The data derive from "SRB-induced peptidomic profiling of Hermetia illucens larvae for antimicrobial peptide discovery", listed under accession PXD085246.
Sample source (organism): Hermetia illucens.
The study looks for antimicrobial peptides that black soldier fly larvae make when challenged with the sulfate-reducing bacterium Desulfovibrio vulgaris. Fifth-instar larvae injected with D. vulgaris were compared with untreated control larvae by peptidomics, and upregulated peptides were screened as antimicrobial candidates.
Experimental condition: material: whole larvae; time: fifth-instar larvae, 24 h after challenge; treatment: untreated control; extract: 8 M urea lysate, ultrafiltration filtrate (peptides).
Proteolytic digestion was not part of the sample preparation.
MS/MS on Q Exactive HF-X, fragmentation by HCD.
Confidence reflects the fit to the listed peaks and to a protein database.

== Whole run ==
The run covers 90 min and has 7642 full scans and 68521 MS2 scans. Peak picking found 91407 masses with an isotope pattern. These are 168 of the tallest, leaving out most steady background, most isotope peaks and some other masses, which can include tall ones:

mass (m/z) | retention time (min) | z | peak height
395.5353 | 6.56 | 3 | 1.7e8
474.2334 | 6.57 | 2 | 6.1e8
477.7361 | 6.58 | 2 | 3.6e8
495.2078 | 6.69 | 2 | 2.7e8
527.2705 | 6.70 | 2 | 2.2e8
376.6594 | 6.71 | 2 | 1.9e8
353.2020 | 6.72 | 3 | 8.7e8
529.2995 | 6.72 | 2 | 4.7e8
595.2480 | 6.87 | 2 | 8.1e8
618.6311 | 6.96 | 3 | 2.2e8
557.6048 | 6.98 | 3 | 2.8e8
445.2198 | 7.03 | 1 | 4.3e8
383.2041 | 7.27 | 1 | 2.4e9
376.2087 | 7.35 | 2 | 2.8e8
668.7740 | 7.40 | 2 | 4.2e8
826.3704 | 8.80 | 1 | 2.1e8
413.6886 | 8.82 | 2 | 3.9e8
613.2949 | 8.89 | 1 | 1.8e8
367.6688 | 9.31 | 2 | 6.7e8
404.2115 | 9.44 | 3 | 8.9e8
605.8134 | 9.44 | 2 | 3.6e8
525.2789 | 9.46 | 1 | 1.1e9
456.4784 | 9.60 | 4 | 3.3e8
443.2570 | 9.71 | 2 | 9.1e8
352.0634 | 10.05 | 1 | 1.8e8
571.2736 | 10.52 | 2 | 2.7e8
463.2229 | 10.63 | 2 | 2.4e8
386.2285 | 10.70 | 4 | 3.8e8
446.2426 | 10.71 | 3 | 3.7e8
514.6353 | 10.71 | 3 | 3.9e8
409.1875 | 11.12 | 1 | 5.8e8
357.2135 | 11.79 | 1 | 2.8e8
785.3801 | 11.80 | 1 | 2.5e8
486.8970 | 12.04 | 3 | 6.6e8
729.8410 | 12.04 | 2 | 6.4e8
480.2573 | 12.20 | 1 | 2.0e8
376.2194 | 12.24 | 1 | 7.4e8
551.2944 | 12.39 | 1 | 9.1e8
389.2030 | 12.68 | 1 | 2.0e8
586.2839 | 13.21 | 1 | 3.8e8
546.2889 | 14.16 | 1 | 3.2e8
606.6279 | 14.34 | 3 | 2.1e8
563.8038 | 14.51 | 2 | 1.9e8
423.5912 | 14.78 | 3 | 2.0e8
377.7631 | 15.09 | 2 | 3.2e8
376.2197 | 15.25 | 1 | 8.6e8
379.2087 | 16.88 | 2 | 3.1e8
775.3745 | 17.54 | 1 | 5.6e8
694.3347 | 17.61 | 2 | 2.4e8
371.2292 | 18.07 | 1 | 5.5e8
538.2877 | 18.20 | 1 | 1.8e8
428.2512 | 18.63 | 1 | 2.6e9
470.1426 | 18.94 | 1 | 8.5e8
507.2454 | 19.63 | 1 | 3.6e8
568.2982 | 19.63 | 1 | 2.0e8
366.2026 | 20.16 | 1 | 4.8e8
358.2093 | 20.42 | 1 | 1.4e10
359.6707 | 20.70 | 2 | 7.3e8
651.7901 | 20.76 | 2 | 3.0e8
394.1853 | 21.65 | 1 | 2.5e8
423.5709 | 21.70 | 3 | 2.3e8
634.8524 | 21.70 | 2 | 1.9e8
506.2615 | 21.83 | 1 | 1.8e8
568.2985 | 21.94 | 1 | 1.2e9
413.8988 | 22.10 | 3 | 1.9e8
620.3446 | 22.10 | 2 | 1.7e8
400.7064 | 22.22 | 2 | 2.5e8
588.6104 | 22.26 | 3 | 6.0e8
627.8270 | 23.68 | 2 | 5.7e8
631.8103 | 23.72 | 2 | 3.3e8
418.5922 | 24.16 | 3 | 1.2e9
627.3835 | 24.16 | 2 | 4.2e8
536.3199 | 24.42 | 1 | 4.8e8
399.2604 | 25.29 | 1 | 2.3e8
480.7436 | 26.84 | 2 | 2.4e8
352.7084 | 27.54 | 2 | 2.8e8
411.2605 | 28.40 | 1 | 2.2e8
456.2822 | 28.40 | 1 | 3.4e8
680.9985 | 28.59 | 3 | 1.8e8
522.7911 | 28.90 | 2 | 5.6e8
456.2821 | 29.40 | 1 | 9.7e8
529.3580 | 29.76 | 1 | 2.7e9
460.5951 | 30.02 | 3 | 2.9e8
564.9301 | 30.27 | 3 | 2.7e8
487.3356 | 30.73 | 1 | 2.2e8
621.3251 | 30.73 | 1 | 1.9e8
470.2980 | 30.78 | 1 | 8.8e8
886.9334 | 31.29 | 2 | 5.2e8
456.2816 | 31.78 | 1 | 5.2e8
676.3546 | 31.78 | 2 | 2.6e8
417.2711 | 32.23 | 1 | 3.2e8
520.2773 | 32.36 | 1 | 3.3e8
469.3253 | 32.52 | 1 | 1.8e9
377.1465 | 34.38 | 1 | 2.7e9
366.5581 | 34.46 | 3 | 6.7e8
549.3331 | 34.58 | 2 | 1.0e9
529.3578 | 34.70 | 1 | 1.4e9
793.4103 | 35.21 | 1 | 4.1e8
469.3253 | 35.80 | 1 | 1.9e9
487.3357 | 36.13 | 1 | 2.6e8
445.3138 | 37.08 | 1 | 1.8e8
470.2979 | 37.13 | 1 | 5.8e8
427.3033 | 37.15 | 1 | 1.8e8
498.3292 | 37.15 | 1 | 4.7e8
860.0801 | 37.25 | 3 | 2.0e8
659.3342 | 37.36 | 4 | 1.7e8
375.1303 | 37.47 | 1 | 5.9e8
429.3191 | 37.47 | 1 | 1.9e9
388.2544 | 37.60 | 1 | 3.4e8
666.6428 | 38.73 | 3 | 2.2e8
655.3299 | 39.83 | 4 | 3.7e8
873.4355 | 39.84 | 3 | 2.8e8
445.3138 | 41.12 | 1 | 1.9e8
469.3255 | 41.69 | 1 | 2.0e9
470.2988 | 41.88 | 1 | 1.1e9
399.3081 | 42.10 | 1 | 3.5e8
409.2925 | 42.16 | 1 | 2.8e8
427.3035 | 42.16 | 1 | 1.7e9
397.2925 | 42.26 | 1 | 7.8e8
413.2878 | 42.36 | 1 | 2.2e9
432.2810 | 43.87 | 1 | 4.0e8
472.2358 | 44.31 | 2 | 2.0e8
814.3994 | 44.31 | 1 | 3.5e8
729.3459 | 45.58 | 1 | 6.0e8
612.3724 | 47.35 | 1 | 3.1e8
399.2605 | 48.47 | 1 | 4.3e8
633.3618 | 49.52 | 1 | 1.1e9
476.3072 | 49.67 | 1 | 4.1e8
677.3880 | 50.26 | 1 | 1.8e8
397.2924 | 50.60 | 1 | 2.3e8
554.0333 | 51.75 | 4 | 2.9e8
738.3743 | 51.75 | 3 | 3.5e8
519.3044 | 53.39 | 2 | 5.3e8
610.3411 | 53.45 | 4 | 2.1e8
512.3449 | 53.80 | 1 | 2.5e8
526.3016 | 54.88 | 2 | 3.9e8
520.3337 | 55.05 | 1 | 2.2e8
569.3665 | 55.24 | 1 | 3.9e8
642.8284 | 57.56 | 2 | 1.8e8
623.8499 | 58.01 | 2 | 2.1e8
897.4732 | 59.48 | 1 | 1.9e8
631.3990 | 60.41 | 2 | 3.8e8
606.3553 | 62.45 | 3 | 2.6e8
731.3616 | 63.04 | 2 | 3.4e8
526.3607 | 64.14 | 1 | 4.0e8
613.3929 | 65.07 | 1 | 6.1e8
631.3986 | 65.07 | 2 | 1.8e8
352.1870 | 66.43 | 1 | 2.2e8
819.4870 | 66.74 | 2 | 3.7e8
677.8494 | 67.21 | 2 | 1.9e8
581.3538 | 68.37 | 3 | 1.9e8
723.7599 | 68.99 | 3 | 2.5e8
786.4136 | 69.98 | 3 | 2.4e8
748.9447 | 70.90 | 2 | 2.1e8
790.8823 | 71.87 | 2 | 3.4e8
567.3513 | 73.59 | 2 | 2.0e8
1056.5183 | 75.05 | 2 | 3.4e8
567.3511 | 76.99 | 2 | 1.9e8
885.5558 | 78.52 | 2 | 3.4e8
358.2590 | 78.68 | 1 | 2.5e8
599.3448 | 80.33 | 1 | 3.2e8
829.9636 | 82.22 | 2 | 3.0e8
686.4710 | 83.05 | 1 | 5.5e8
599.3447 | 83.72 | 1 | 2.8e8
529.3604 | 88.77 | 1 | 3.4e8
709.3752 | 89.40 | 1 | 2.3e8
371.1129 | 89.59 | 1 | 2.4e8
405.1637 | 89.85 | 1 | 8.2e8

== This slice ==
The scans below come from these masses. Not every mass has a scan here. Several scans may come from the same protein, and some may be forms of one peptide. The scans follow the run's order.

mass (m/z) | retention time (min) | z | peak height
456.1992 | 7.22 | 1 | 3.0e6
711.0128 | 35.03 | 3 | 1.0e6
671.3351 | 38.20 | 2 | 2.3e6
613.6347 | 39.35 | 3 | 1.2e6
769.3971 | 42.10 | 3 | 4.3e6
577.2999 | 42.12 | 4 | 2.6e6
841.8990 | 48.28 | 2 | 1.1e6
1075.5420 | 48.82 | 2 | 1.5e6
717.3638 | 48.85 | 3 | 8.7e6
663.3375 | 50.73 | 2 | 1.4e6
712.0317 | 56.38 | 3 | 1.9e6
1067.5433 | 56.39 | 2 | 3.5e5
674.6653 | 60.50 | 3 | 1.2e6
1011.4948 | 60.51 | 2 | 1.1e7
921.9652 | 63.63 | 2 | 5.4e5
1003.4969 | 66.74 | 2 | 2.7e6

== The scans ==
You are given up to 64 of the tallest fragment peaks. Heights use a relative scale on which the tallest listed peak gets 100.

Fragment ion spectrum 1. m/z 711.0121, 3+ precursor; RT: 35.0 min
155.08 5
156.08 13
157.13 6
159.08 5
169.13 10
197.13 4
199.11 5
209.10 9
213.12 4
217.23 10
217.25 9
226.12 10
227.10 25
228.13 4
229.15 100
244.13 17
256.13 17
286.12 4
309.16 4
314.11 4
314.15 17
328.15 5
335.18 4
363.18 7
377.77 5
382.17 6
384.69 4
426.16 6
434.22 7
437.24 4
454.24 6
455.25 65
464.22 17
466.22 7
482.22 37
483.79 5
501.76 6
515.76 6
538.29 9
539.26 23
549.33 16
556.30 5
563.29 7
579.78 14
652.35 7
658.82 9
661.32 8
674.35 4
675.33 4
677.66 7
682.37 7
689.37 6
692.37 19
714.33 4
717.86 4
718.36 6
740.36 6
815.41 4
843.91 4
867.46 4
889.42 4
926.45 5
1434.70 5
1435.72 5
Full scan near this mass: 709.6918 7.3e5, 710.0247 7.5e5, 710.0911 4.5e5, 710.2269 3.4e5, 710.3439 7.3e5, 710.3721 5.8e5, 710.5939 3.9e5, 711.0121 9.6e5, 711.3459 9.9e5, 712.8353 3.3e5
Fragment ions: 314.15 is y3, 539.26 is y5, 652.35 is y6, 815.41 is y7, 159.08 is b2, 256.13 is b3, 926.45 is b8, 658.82 is b11++, 740.36 is b12++, 228.13 is a3
Putative peptide: SAPVHRMM[+15.9949]YVQYLPQHAS, 60%; SAPVHRM[+15.9949]MYVQYLPQHAS, 30%
The doubt is over which residue is modified.

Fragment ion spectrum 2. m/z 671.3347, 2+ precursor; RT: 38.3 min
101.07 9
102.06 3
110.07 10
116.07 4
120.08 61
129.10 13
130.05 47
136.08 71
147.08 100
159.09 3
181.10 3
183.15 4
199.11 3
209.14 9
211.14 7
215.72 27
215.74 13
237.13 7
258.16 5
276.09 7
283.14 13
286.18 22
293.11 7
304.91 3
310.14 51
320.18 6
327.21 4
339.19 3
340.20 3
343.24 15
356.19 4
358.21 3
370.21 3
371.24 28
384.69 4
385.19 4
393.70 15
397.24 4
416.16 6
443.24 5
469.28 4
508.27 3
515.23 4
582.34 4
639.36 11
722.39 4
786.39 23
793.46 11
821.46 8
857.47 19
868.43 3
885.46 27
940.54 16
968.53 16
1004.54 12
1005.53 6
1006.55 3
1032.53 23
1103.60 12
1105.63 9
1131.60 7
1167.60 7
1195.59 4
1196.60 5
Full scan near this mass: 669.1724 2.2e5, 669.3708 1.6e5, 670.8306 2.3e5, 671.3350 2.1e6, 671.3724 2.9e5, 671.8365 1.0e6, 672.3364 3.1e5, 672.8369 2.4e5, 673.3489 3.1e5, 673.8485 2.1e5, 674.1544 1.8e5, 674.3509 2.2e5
Fragment ions: 147.08 is y1, 310.14 is y2, 258.16 is b2, 371.24 is b3, 582.34 is b5, 639.36 is b6, 320.18 is b6++, 786.39 is b7, 393.70 is b7++, 885.46 is b8, 443.24 is b8++, 1032.53 is b9, 1195.59 is b10, 130.05 is y1-NH3, 293.11 is y2-NH3, 722.39 is b7-CH4SO, 384.69 is b7-H2O++, 385.19 is b7-NH3++, 821.46 is b8-CH4SO, 868.43 is b8-NH3, 968.53 is b9-CH4SO, 1131.60 is b10-CH4SO, 343.24 is a3, 857.47 is a8, 1167.60 is a10, 183.15 is internal-IP-CO, 211.14 is internal-IP, 416.16 is internal-PNGM[+15.9949], 515.23 is internal-PNGM[+15.9949]V, 101.07 is Imm-Q, 120.08 is Imm-F, 136.08 is Imm-Y, 1196.60 is b10 isotope
Putative peptide: RTIPNGM[+15.9949]VFYQ, 99%

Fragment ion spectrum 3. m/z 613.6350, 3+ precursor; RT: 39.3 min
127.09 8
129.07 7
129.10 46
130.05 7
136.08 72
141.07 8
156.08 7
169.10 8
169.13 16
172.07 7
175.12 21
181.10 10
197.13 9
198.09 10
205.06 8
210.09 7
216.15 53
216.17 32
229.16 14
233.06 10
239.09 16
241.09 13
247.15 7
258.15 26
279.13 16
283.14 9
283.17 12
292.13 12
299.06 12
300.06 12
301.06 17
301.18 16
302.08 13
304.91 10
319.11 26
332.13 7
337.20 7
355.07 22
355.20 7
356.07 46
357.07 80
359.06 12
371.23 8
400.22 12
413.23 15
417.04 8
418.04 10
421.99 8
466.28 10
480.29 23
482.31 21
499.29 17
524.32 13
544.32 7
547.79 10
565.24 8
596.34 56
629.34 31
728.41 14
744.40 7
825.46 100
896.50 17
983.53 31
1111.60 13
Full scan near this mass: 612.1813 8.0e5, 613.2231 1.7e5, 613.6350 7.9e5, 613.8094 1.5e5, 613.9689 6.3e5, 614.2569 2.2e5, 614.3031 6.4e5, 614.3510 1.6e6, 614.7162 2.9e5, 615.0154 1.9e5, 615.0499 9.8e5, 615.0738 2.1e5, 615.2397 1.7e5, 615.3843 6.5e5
Fragment ions: 175.12 is y1, 466.28 is y3, 629.34 is y4, 728.41 is y5, 825.46 is y6, 413.23 is y6++, 896.50 is y7, 983.53 is y8, 1111.60 is y9, 172.07 is b2, 319.11 is b3, 565.24 is b5, 547.79 is y9-NH3++, 302.08 is b3-NH3, 355.20 is internal-SAPV, 136.08 is Imm-Y
Putative peptide: NGM[+15.9949]VFYQSAPVYYKR, 99%

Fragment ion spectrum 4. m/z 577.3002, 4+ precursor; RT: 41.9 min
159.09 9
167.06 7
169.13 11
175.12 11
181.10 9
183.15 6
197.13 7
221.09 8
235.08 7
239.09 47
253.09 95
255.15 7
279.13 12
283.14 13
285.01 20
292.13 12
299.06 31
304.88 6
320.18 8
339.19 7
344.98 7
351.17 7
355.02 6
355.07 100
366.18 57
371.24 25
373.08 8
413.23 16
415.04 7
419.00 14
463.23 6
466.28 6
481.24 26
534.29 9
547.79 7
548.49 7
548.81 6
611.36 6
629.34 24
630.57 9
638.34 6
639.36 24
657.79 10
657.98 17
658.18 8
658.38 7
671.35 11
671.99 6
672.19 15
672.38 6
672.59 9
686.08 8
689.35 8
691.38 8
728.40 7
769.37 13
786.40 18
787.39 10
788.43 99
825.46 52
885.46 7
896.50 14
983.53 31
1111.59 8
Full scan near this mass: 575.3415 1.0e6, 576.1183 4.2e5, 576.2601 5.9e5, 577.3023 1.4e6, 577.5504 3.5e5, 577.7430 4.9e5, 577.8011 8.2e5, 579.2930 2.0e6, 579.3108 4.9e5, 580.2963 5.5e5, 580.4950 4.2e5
Against scan 3, this peptide measures about 467.29 Da heavier. Recurring here: that scan's y3, y4, y5, y6, y6++, y7, y8 and y9. Moved by the same mass: that scan's b2 to 639.36 (b6 here), b3 to 786.40 (b7 here).
Fragment ions: 175.12 is y1, 466.28 is y3, 629.34 is y4, 728.40 is y5, 825.46 is y6, 413.23 is y6++, 896.50 is y7, 983.53 is y8, 1111.59 is y9, 371.24 is b3, 639.36 is b6, 320.18 is b6++, 786.40 is b7, 885.46 is b8, 547.79 is y9-NH3++, 769.37 is b7-NH3, 611.36 is a6
Putative peptide: RTIPNGM[+15.9949]VFYQSAPVYYKR, 99%

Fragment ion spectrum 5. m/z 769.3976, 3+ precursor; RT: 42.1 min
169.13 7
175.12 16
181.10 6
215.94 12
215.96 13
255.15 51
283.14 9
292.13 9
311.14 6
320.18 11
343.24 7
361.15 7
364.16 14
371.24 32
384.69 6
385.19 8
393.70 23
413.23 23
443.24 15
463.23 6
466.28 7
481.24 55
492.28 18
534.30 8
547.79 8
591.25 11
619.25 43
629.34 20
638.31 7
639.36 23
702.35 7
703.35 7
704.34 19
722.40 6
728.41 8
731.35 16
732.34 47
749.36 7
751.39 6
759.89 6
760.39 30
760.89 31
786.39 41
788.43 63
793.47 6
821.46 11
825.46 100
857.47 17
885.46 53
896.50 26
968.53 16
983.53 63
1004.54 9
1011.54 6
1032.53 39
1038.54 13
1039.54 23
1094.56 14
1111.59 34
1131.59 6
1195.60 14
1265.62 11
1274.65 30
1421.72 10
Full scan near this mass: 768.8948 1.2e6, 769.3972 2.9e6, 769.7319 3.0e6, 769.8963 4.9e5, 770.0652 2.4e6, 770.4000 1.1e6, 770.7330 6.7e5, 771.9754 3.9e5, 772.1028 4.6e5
Same neutral mass as scan 4, in a different charge state and at about the same time. Recurring here: that scan's y3, y4, y5, y6, y6++, y7, y8 and y9.
Fragment ions: 175.12 is y1, 466.28 is y3, 629.34 is y4, 728.41 is y5, 825.46 is y6, 413.23 is y6++, 896.50 is y7, 983.53 is y8, 1111.59 is y9, 1274.65 is y10, 1421.72 is y11, 371.24 is b3, 639.36 is b6, 320.18 is b6++, 786.39 is b7, 393.70 is b7++, 885.46 is b8, 443.24 is b8++, 1032.53 is b9, 1195.60 is b10, 1094.56 is y9-NH3, 547.79 is y9-NH3++, 702.35 is y11-H2O++, 722.40 is b7-CH4SO, 384.69 is b7-H2O++, 385.19 is b7-NH3++, 821.46 is b8-CH4SO, 968.53 is b9-CH4SO, 1131.59 is b10-CH4SO, 343.24 is a3, 857.47 is a8, 1004.54 is a9, 283.14 is internal-FY-CO, 292.13 is internal-YQ, 311.14 is internal-FY
Putative peptide: RTIPNGM[+15.9949]VFYQSAPVYYKR, 99%

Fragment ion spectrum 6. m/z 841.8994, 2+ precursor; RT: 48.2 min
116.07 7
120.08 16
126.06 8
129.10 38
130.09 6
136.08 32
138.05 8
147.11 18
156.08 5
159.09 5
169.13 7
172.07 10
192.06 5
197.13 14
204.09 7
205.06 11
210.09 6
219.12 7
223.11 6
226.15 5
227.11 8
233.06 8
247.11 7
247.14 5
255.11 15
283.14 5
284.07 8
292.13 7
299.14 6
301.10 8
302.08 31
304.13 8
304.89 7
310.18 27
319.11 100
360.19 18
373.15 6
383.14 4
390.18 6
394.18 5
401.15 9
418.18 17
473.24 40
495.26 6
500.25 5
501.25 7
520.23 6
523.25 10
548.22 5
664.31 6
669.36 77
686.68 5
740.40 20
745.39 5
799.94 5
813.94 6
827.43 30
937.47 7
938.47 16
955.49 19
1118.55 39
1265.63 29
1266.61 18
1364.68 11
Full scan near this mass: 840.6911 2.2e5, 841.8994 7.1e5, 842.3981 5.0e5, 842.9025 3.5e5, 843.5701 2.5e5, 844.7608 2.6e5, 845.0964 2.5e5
Relative to scan 3, the neutral mass is about 156.10 Da lighter. Recurring here: scan 3's b2 and b3. Shifted by that mass: scan 3's y3 to 310.18 (y2 here), y4 to 473.24 (y3 here), y6 to 669.36 (y5 here), y7 to 740.40 (y6 here), y8 to 827.43 (y7 here).
Fragment ions: 147.11 is y1, 310.18 is y2, 473.24 is y3, 669.36 is y5, 740.40 is y6, 827.43 is y7, 955.49 is y8, 1118.55 is y9, 1265.63 is y10, 1364.68 is y11, 172.07 is b2, 319.11 is b3, 418.18 is b4, 129.10 is y1-H2O, 130.09 is y1-NH3, 938.47 is y8-NH3, 255.11 is b3-CH4SO, 301.10 is b3-H2O, 302.08 is b3-NH3, 401.15 is b4-NH3, 501.25 is b5-CH4SO, 548.22 is b5-NH3, 664.31 is b6-CH4SO, 390.18 is a4, 169.13 is internal-PV-CO, 197.13 is internal-PV, 205.06 is internal-GM[+15.9949], 219.12 is internal-M[+15.9949]V-CO, 247.11 is internal-M[+15.9949]V, 292.13 is internal-YQ, 304.13 is internal-GM[+15.9949]V, 360.19 is internal-PVY, 394.18 is internal-M[+15.9949]VF, 523.25 is internal-PVYY, 120.08 is Imm-F, 136.08 is Imm-Y
Putative peptide: NGM[+15.9949]VFYQSAPVYYK, 99%

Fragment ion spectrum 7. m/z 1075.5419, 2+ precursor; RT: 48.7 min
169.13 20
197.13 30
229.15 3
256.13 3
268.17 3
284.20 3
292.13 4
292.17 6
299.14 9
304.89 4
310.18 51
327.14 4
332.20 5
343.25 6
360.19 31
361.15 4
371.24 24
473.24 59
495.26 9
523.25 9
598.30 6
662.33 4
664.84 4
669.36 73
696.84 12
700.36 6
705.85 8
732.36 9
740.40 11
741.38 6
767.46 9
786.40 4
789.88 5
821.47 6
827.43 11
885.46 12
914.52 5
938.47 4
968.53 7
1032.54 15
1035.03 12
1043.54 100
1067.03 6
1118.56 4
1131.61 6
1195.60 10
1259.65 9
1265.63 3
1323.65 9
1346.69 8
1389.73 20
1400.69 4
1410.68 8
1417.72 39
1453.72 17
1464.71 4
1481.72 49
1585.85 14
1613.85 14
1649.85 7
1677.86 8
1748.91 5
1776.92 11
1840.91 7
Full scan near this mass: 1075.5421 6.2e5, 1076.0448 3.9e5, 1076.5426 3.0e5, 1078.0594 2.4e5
Against scan 5, the neutral mass is about 156.10 Da lighter. The peaks in common include scan 5's b3, b7, b8, b9 and b10. Moved by the same mass: that scan's y3 to 310.18 (y2 here), y4 to 473.24 (y3 here), y6 to 669.36 (y5 here), y7 to 740.40 (y6 here), y8 to 827.43 (y7 here).
Fragment ions: 310.18 is y2, 473.24 is y3, 669.36 is y5, 740.40 is y6, 827.43 is y7, 1118.56 is y9, 1265.63 is y10, 371.24 is b3, 786.40 is b7, 885.46 is b8, 1032.54 is b9, 1195.60 is b10, 598.30 is b10++, 1323.65 is b11, 662.33 is b11++, 1410.68 is b12, 705.85 is b12++, 1481.72 is b13, 789.88 is b14++, 1677.86 is b15, 1840.91 is b16, 292.17 is y2-H2O, 938.47 is y8-NH3, 1346.69 is y11-H2O, 821.47 is b8-CH4SO, 968.53 is b9-CH4SO, 1259.65 is b11-CH4SO, 696.84 is b12-H2O++, 1417.72 is b13-CH4SO, 1464.71 is b13-NH3, 732.36 is b13-H2O++, 1613.85 is b15-CH4SO, 1776.92 is b16-CH4SO, 343.25 is a3, 1453.72 is a13, 1649.85 is a15, 1043.54 is p-CH4SO++, 1067.03 is p-NH3++, 169.13 is internal-PV-CO, 197.13 is internal-PV, 256.13 is internal-SAP, 268.17 is internal-APV, 292.13 is internal-YQ, 299.14 is internal-YY-CO, 327.14 is internal-YY, 360.19 is internal-PVY, 523.25 is internal-PVYY
Putative peptide: RTIPNGM[+15.9949]VFYQSAPVYYK, 99%

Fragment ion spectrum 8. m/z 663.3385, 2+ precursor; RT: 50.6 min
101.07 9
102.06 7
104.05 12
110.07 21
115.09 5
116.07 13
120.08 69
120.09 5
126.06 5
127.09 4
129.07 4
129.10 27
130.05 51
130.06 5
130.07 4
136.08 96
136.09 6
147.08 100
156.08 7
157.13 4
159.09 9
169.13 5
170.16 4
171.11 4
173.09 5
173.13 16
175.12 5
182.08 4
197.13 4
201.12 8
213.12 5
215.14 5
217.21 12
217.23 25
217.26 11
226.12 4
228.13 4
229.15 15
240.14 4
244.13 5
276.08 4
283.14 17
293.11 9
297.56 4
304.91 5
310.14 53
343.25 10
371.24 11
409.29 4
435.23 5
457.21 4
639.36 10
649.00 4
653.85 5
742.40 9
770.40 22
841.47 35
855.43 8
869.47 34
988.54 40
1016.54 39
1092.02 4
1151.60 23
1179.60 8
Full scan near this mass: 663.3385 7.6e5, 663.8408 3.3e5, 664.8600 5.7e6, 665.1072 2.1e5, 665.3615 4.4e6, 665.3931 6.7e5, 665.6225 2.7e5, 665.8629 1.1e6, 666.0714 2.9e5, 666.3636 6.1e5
Against scan 2, this peptide measures about 15.99 Da lighter. Shared peaks include scan 2's b3, b6, y1 and y2. Shifted by that mass, divided by the ion's charge: that scan's b7 to 770.40, b8 to 869.47, b8++ to 435.23, b9 to 1016.54, b10 to 1179.60.
Fragment ions: 147.08 is y1, 310.14 is y2, 457.21 is y3, 371.24 is b3, 639.36 is b6, 770.40 is b7, 869.47 is b8, 435.23 is b8++, 1016.54 is b9, 1179.60 is b10, 129.07 is y1-H2O, 130.05 is y1-NH3, 293.11 is y2-NH3, 343.25 is a3, 841.47 is a8, 988.54 is a9, 1151.60 is a10, 197.13 is internal-TI-H2O, 215.14 is internal-TI, 101.07 is Imm-Q, 104.05 is Imm-M, 120.08 is Imm-F, 136.08 is Imm-Y
Putative peptide: RTIPNGMVFYQ, 99%

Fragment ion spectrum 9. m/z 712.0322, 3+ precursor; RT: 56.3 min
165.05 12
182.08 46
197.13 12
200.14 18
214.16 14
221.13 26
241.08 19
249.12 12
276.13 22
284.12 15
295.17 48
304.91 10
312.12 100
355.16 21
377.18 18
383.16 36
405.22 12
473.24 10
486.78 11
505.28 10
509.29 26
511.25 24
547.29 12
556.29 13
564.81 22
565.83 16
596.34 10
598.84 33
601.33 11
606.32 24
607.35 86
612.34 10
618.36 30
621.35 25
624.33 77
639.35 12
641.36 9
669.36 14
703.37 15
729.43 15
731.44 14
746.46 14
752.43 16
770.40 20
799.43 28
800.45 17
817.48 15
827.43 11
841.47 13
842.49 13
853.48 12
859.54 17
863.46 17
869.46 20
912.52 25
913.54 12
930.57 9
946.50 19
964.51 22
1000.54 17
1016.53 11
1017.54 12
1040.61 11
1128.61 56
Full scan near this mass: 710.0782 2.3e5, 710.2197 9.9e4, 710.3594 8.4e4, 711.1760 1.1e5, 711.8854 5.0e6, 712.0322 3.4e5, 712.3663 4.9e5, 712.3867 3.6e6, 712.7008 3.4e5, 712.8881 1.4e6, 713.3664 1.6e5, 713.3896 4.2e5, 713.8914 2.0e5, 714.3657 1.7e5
Compared with scan 7, the neutral mass is about 15.99 Da lighter. The peaks in common include scan 7's y3, y5 and y7. Moved by the same mass: scan 7's b7 to 770.40, b8 to 869.46, b9 to 1016.53.
Fragment ions: 473.24 is y3, 669.36 is y5, 827.43 is y7, 639.35 is b6, 770.40 is b7, 869.46 is b8, 1016.53 is b9, 405.22 is y7-H2O++, 621.35 is b6-H2O, 841.47 is a8, 1017.54 is b9 isotope
Putative peptide: RTIPNGMVFYQSAPVYYK, 90%

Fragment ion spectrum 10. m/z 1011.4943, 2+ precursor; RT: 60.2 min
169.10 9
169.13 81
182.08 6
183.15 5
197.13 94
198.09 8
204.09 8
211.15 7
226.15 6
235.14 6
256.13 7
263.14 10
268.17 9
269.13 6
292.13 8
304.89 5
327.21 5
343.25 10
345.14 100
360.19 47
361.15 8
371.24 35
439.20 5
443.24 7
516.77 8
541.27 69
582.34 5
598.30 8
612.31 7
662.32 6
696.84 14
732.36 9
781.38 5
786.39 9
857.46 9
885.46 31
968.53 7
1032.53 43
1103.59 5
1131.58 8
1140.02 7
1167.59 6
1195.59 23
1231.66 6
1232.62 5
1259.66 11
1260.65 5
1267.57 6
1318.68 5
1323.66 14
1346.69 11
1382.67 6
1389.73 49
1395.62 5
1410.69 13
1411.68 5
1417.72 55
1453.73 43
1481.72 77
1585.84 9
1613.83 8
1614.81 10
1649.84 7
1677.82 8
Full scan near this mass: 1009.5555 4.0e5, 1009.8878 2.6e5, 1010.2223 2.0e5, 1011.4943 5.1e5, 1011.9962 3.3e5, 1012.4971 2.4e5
Relative to scan 7, the neutral mass is about 128.10 Da lighter. Shared peaks include that scan's b7, b8, b9, b10, b10++, b11, b12 and b13. Moved by the same mass: scan 7's y2 to 182.08 (y1 here), y3 to 345.14 (y2 here), y5 to 541.27 (y4 here), y6 to 612.31 (y5 here).
Fragment ions: 182.08 is y1, 345.14 is y2, 541.27 is y4, 612.31 is y5, 371.24 is b3, 582.34 is b5, 786.39 is b7, 885.46 is b8, 443.24 is b8++, 1032.53 is b9, 516.77 is b9++, 1195.59 is b10, 598.30 is b10++, 1323.66 is b11, 1410.69 is b12, 1481.72 is b13, 1677.82 is b15, 968.53 is b9-CH4SO, 1259.66 is b11-CH4SO, 1346.69 is b12-CH4SO, 696.84 is b12-H2O++, 1417.72 is b13-CH4SO, 732.36 is b13-H2O++, 781.38 is b14-NH3++, 343.25 is a3, 1167.59 is a10, 1453.73 is a13, 1649.84 is a15, 169.10 is internal-AP, 169.13 is internal-PV-CO, 183.15 is internal-IP-CO, 197.13 is internal-PV, 211.15 is internal-IP, 235.14 is internal-VY-CO, 256.13 is internal-SAP, 263.14 is internal-VY, 268.17 is internal-APV, 269.13 is internal-PNG, 292.13 is internal-YQ, 360.19 is internal-PVY, 439.20 is internal-FYQ
Putative peptide: RTIPNGM[+15.9949]VFYQSAPVYY, 99%

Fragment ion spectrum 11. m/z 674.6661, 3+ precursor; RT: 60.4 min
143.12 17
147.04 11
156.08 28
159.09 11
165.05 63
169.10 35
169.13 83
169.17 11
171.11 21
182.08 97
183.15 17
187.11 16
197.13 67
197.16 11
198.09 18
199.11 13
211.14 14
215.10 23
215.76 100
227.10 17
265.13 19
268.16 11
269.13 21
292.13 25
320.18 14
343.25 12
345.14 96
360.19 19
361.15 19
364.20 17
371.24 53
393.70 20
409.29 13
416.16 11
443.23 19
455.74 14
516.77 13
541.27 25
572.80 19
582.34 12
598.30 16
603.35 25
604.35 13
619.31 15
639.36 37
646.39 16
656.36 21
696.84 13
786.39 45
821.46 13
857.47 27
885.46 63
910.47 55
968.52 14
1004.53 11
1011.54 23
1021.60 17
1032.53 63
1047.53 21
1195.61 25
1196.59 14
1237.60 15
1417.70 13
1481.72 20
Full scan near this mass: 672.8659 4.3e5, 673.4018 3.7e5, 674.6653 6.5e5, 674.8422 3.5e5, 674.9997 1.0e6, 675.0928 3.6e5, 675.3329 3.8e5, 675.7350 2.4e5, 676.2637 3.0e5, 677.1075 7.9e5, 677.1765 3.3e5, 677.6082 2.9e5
The same neutral mass as scan 10, at another charge and at about the same time. Shared peaks include scan 10's b8++, b9, b9++, b10++, b13, y1, y2 and y4.
Fragment ions: 182.08 is y1, 345.14 is y2, 541.27 is y4, 371.24 is b3, 582.34 is b5, 639.36 is b6, 320.18 is b6++, 786.39 is b7, 393.70 is b7++, 885.46 is b8, 443.23 is b8++, 1032.53 is b9, 516.77 is b9++, 598.30 is b10++, 1481.72 is b13, 821.46 is b8-CH4SO, 696.84 is b12-H2O++, 343.25 is a3, 857.47 is a8, 1004.53 is a9, 268.16 is internal-APV, 269.13 is internal-PNG, 360.19 is internal-PVY, 416.16 is internal-PNGM[+15.9949]
Putative peptide: RTIPNGM[+15.9949]VFYQSAPVYY, 99%

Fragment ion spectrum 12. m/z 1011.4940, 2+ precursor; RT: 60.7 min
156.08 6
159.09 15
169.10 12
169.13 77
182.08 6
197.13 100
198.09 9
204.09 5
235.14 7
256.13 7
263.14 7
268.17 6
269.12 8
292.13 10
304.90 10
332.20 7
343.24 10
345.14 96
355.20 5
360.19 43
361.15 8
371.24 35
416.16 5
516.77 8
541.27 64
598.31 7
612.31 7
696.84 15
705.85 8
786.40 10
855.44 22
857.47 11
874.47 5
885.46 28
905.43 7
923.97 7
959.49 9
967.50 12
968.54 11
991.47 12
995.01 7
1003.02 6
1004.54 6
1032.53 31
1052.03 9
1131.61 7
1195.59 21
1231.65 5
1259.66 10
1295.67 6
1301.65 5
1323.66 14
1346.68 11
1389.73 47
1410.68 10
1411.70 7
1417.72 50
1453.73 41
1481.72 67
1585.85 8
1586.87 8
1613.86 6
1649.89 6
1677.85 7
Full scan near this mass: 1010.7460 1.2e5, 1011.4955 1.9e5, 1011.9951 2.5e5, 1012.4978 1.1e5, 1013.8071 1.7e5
The same precursor as scan 10. Recurring here: scan 10's b11, b12, b13, b15, y1, y2, y4 and y5.
Fragment ions: 182.08 is y1, 345.14 is y2, 541.27 is y4, 612.31 is y5, 371.24 is b3, 786.40 is b7, 885.46 is b8, 1032.53 is b9, 516.77 is b9++, 1195.59 is b10, 598.31 is b10++, 1323.66 is b11, 1410.68 is b12, 705.85 is b12++, 1481.72 is b13, 1677.85 is b15, 968.54 is b9-CH4SO, 696.84 is b12-H2O++, 1417.72 is b13-CH4SO, 343.24 is a3, 857.47 is a8, 1004.54 is a9, 1453.73 is a13, 256.13 is internal-SAP, 268.17 is internal-APV, 269.12 is internal-PNG, 355.20 is internal-SAPV, 360.19 is internal-PVY, 416.16 is internal-PNGM[+15.9949]
Putative peptide: RTIPNGM[+15.9949]VFYQSAPVYY, 99%

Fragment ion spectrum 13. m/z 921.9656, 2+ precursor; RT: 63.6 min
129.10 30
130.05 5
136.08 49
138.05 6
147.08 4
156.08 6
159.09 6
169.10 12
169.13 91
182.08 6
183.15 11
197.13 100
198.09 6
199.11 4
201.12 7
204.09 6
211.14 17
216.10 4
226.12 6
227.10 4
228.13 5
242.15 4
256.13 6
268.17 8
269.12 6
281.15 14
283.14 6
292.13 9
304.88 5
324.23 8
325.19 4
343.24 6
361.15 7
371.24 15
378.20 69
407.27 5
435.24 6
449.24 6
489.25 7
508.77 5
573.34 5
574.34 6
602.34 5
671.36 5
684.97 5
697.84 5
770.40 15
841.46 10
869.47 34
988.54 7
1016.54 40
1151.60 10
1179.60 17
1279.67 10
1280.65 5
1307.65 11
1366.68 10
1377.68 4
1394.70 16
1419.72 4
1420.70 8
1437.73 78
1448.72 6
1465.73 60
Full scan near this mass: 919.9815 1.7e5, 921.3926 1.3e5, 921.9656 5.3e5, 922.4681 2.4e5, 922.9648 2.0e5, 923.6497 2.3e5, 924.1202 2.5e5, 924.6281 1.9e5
Against scan 9, the neutral mass is about 291.16 Da lighter. Recurring here: scan 9's b7, b8 and b9. Moved by the same mass: scan 9's y3 to 182.08 (y1 here), y5 to 378.20 (y3 here).
Fragment ions: 182.08 is y1, 281.15 is y2, 378.20 is y3, 449.24 is y4, 371.24 is b3, 770.40 is b7, 869.47 is b8, 435.24 is b8++, 1016.54 is b9, 508.77 is b9++, 1179.60 is b10, 1307.65 is b11, 1394.70 is b12, 697.84 is b12++, 1465.73 is b13, 1377.68 is b12-NH3, 343.24 is a3, 988.54 is a9, 1151.60 is a10, 1279.67 is a11, 1437.73 is a13, 169.10 is internal-AP, 169.13 is internal-PV-CO, 183.15 is internal-IP-CO, 197.13 is internal-PV, 198.09 is internal-QS-H2O, 211.14 is internal-IP, 216.10 is internal-QS, 256.13 is internal-SAP, 268.17 is internal-APV, 269.12 is internal-PNG, 292.13 is internal-YQ, 325.19 is internal-IPN, 136.08 is Imm-Y
Putative peptide: RTIPNGMVFYQSAPVY, 99%

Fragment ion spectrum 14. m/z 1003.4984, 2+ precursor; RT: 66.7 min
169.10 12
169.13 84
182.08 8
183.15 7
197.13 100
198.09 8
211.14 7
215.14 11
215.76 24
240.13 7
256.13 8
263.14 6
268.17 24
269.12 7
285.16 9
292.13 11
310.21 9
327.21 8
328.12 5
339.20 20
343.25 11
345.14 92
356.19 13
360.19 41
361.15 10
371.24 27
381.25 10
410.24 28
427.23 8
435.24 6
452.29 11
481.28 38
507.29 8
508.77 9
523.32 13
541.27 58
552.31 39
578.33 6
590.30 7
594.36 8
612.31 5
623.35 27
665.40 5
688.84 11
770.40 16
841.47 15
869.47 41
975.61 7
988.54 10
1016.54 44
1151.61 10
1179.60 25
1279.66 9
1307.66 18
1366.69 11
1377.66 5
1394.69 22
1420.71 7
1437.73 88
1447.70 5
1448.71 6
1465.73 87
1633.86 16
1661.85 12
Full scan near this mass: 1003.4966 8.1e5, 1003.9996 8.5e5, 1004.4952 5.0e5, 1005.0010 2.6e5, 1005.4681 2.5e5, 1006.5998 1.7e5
Compared with scan 12, the neutral mass is about 15.99 Da lighter. The peaks in common include that scan's b3, y1, y2, y4 and y5. Moved by the same mass, divided by the ion's charge: scan 12's b7 to 770.40, b8 to 869.47, b9 to 1016.54, b9++ to 508.77, b10 to 1179.60.
Fragment ions: 182.08 is y1, 345.14 is y2, 541.27 is y4, 612.31 is y5, 371.24 is b3, 770.40 is b7, 869.47 is b8, 435.24 is b8++, 1016.54 is b9, 508.77 is b9++, 1179.60 is b10, 590.30 is b10++, 1307.66 is b11, 1394.69 is b12, 1465.73 is b13, 1661.85 is b15, 1377.66 is b12-NH3, 688.84 is b12-H2O++, 1447.70 is b13-H2O, 1448.71 is b13-NH3, 343.25 is a3, 841.47 is a8, 988.54 is a9, 1151.61 is a10, 1279.66 is a11, 1366.69 is a12, 1437.73 is a13, 1633.86 is a15, 256.13 is internal-SAP, 268.17 is internal-APV, 269.12 is internal-PNG, 360.19 is internal-PVY
Putative peptide: RTIPNGMVFYQSAPVYY, 99%

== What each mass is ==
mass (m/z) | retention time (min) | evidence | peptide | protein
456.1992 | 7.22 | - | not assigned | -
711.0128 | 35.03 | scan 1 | SAPVHRMM[+15.9949]YVQYLPQHAS (site uncertain) | Uncharacterized protein (A0A7R8YS20)
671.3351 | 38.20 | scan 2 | RTIPNGM[+15.9949]VFYQ | Uncharacterized protein (A0A7R8YS20)
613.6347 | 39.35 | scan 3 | NGM[+15.9949]VFYQSAPVYYKR | Uncharacterized protein (A0A7R8YS20)
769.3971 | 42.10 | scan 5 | RTIPNGM[+15.9949]VFYQSAPVYYKR | Uncharacterized protein (A0A7R8YS20)
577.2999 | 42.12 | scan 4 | RTIPNGM[+15.9949]VFYQSAPVYYKR | Uncharacterized protein (A0A7R8YS20)
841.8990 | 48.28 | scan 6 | NGM[+15.9949]VFYQSAPVYYK | Uncharacterized protein (A0A7R8YS20)
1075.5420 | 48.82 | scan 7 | RTIPNGM[+15.9949]VFYQSAPVYYK | Uncharacterized protein (A0A7R8YS20)
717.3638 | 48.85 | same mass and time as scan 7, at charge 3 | RTIPNGM[+15.9949]VFYQSAPVYYK | Uncharacterized protein (A0A7R8YS20)
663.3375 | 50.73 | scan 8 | RTIPNGMVFYQ | Uncharacterized protein (A0A7R8YS20)
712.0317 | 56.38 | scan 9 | RTIPNGMVFYQSAPVYYK | Uncharacterized protein (A0A7R8YS20)
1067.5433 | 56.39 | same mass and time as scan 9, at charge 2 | RTIPNGMVFYQSAPVYYK | Uncharacterized protein (A0A7R8YS20)
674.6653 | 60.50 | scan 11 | RTIPNGM[+15.9949]VFYQSAPVYY | Uncharacterized protein (A0A7R8YS20)
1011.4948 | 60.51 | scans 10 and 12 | RTIPNGM[+15.9949]VFYQSAPVYY | Uncharacterized protein (A0A7R8YS20)
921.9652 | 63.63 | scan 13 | RTIPNGMVFYQSAPVY | Uncharacterized protein (A0A7R8YS20)
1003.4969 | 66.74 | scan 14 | RTIPNGMVFYQSAPVYY | Uncharacterized protein (A0A7R8YS20)

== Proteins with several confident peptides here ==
- Scans 1, 2, 3, 4, 5, 6, 7, 8, 9, 10, 11, 12, 13 and 14: 8 peptides of Uncharacterized protein (HERILL_LOCUS5158, A0A7R8YS20). These scans cover residues 20-56 of its 381 residues.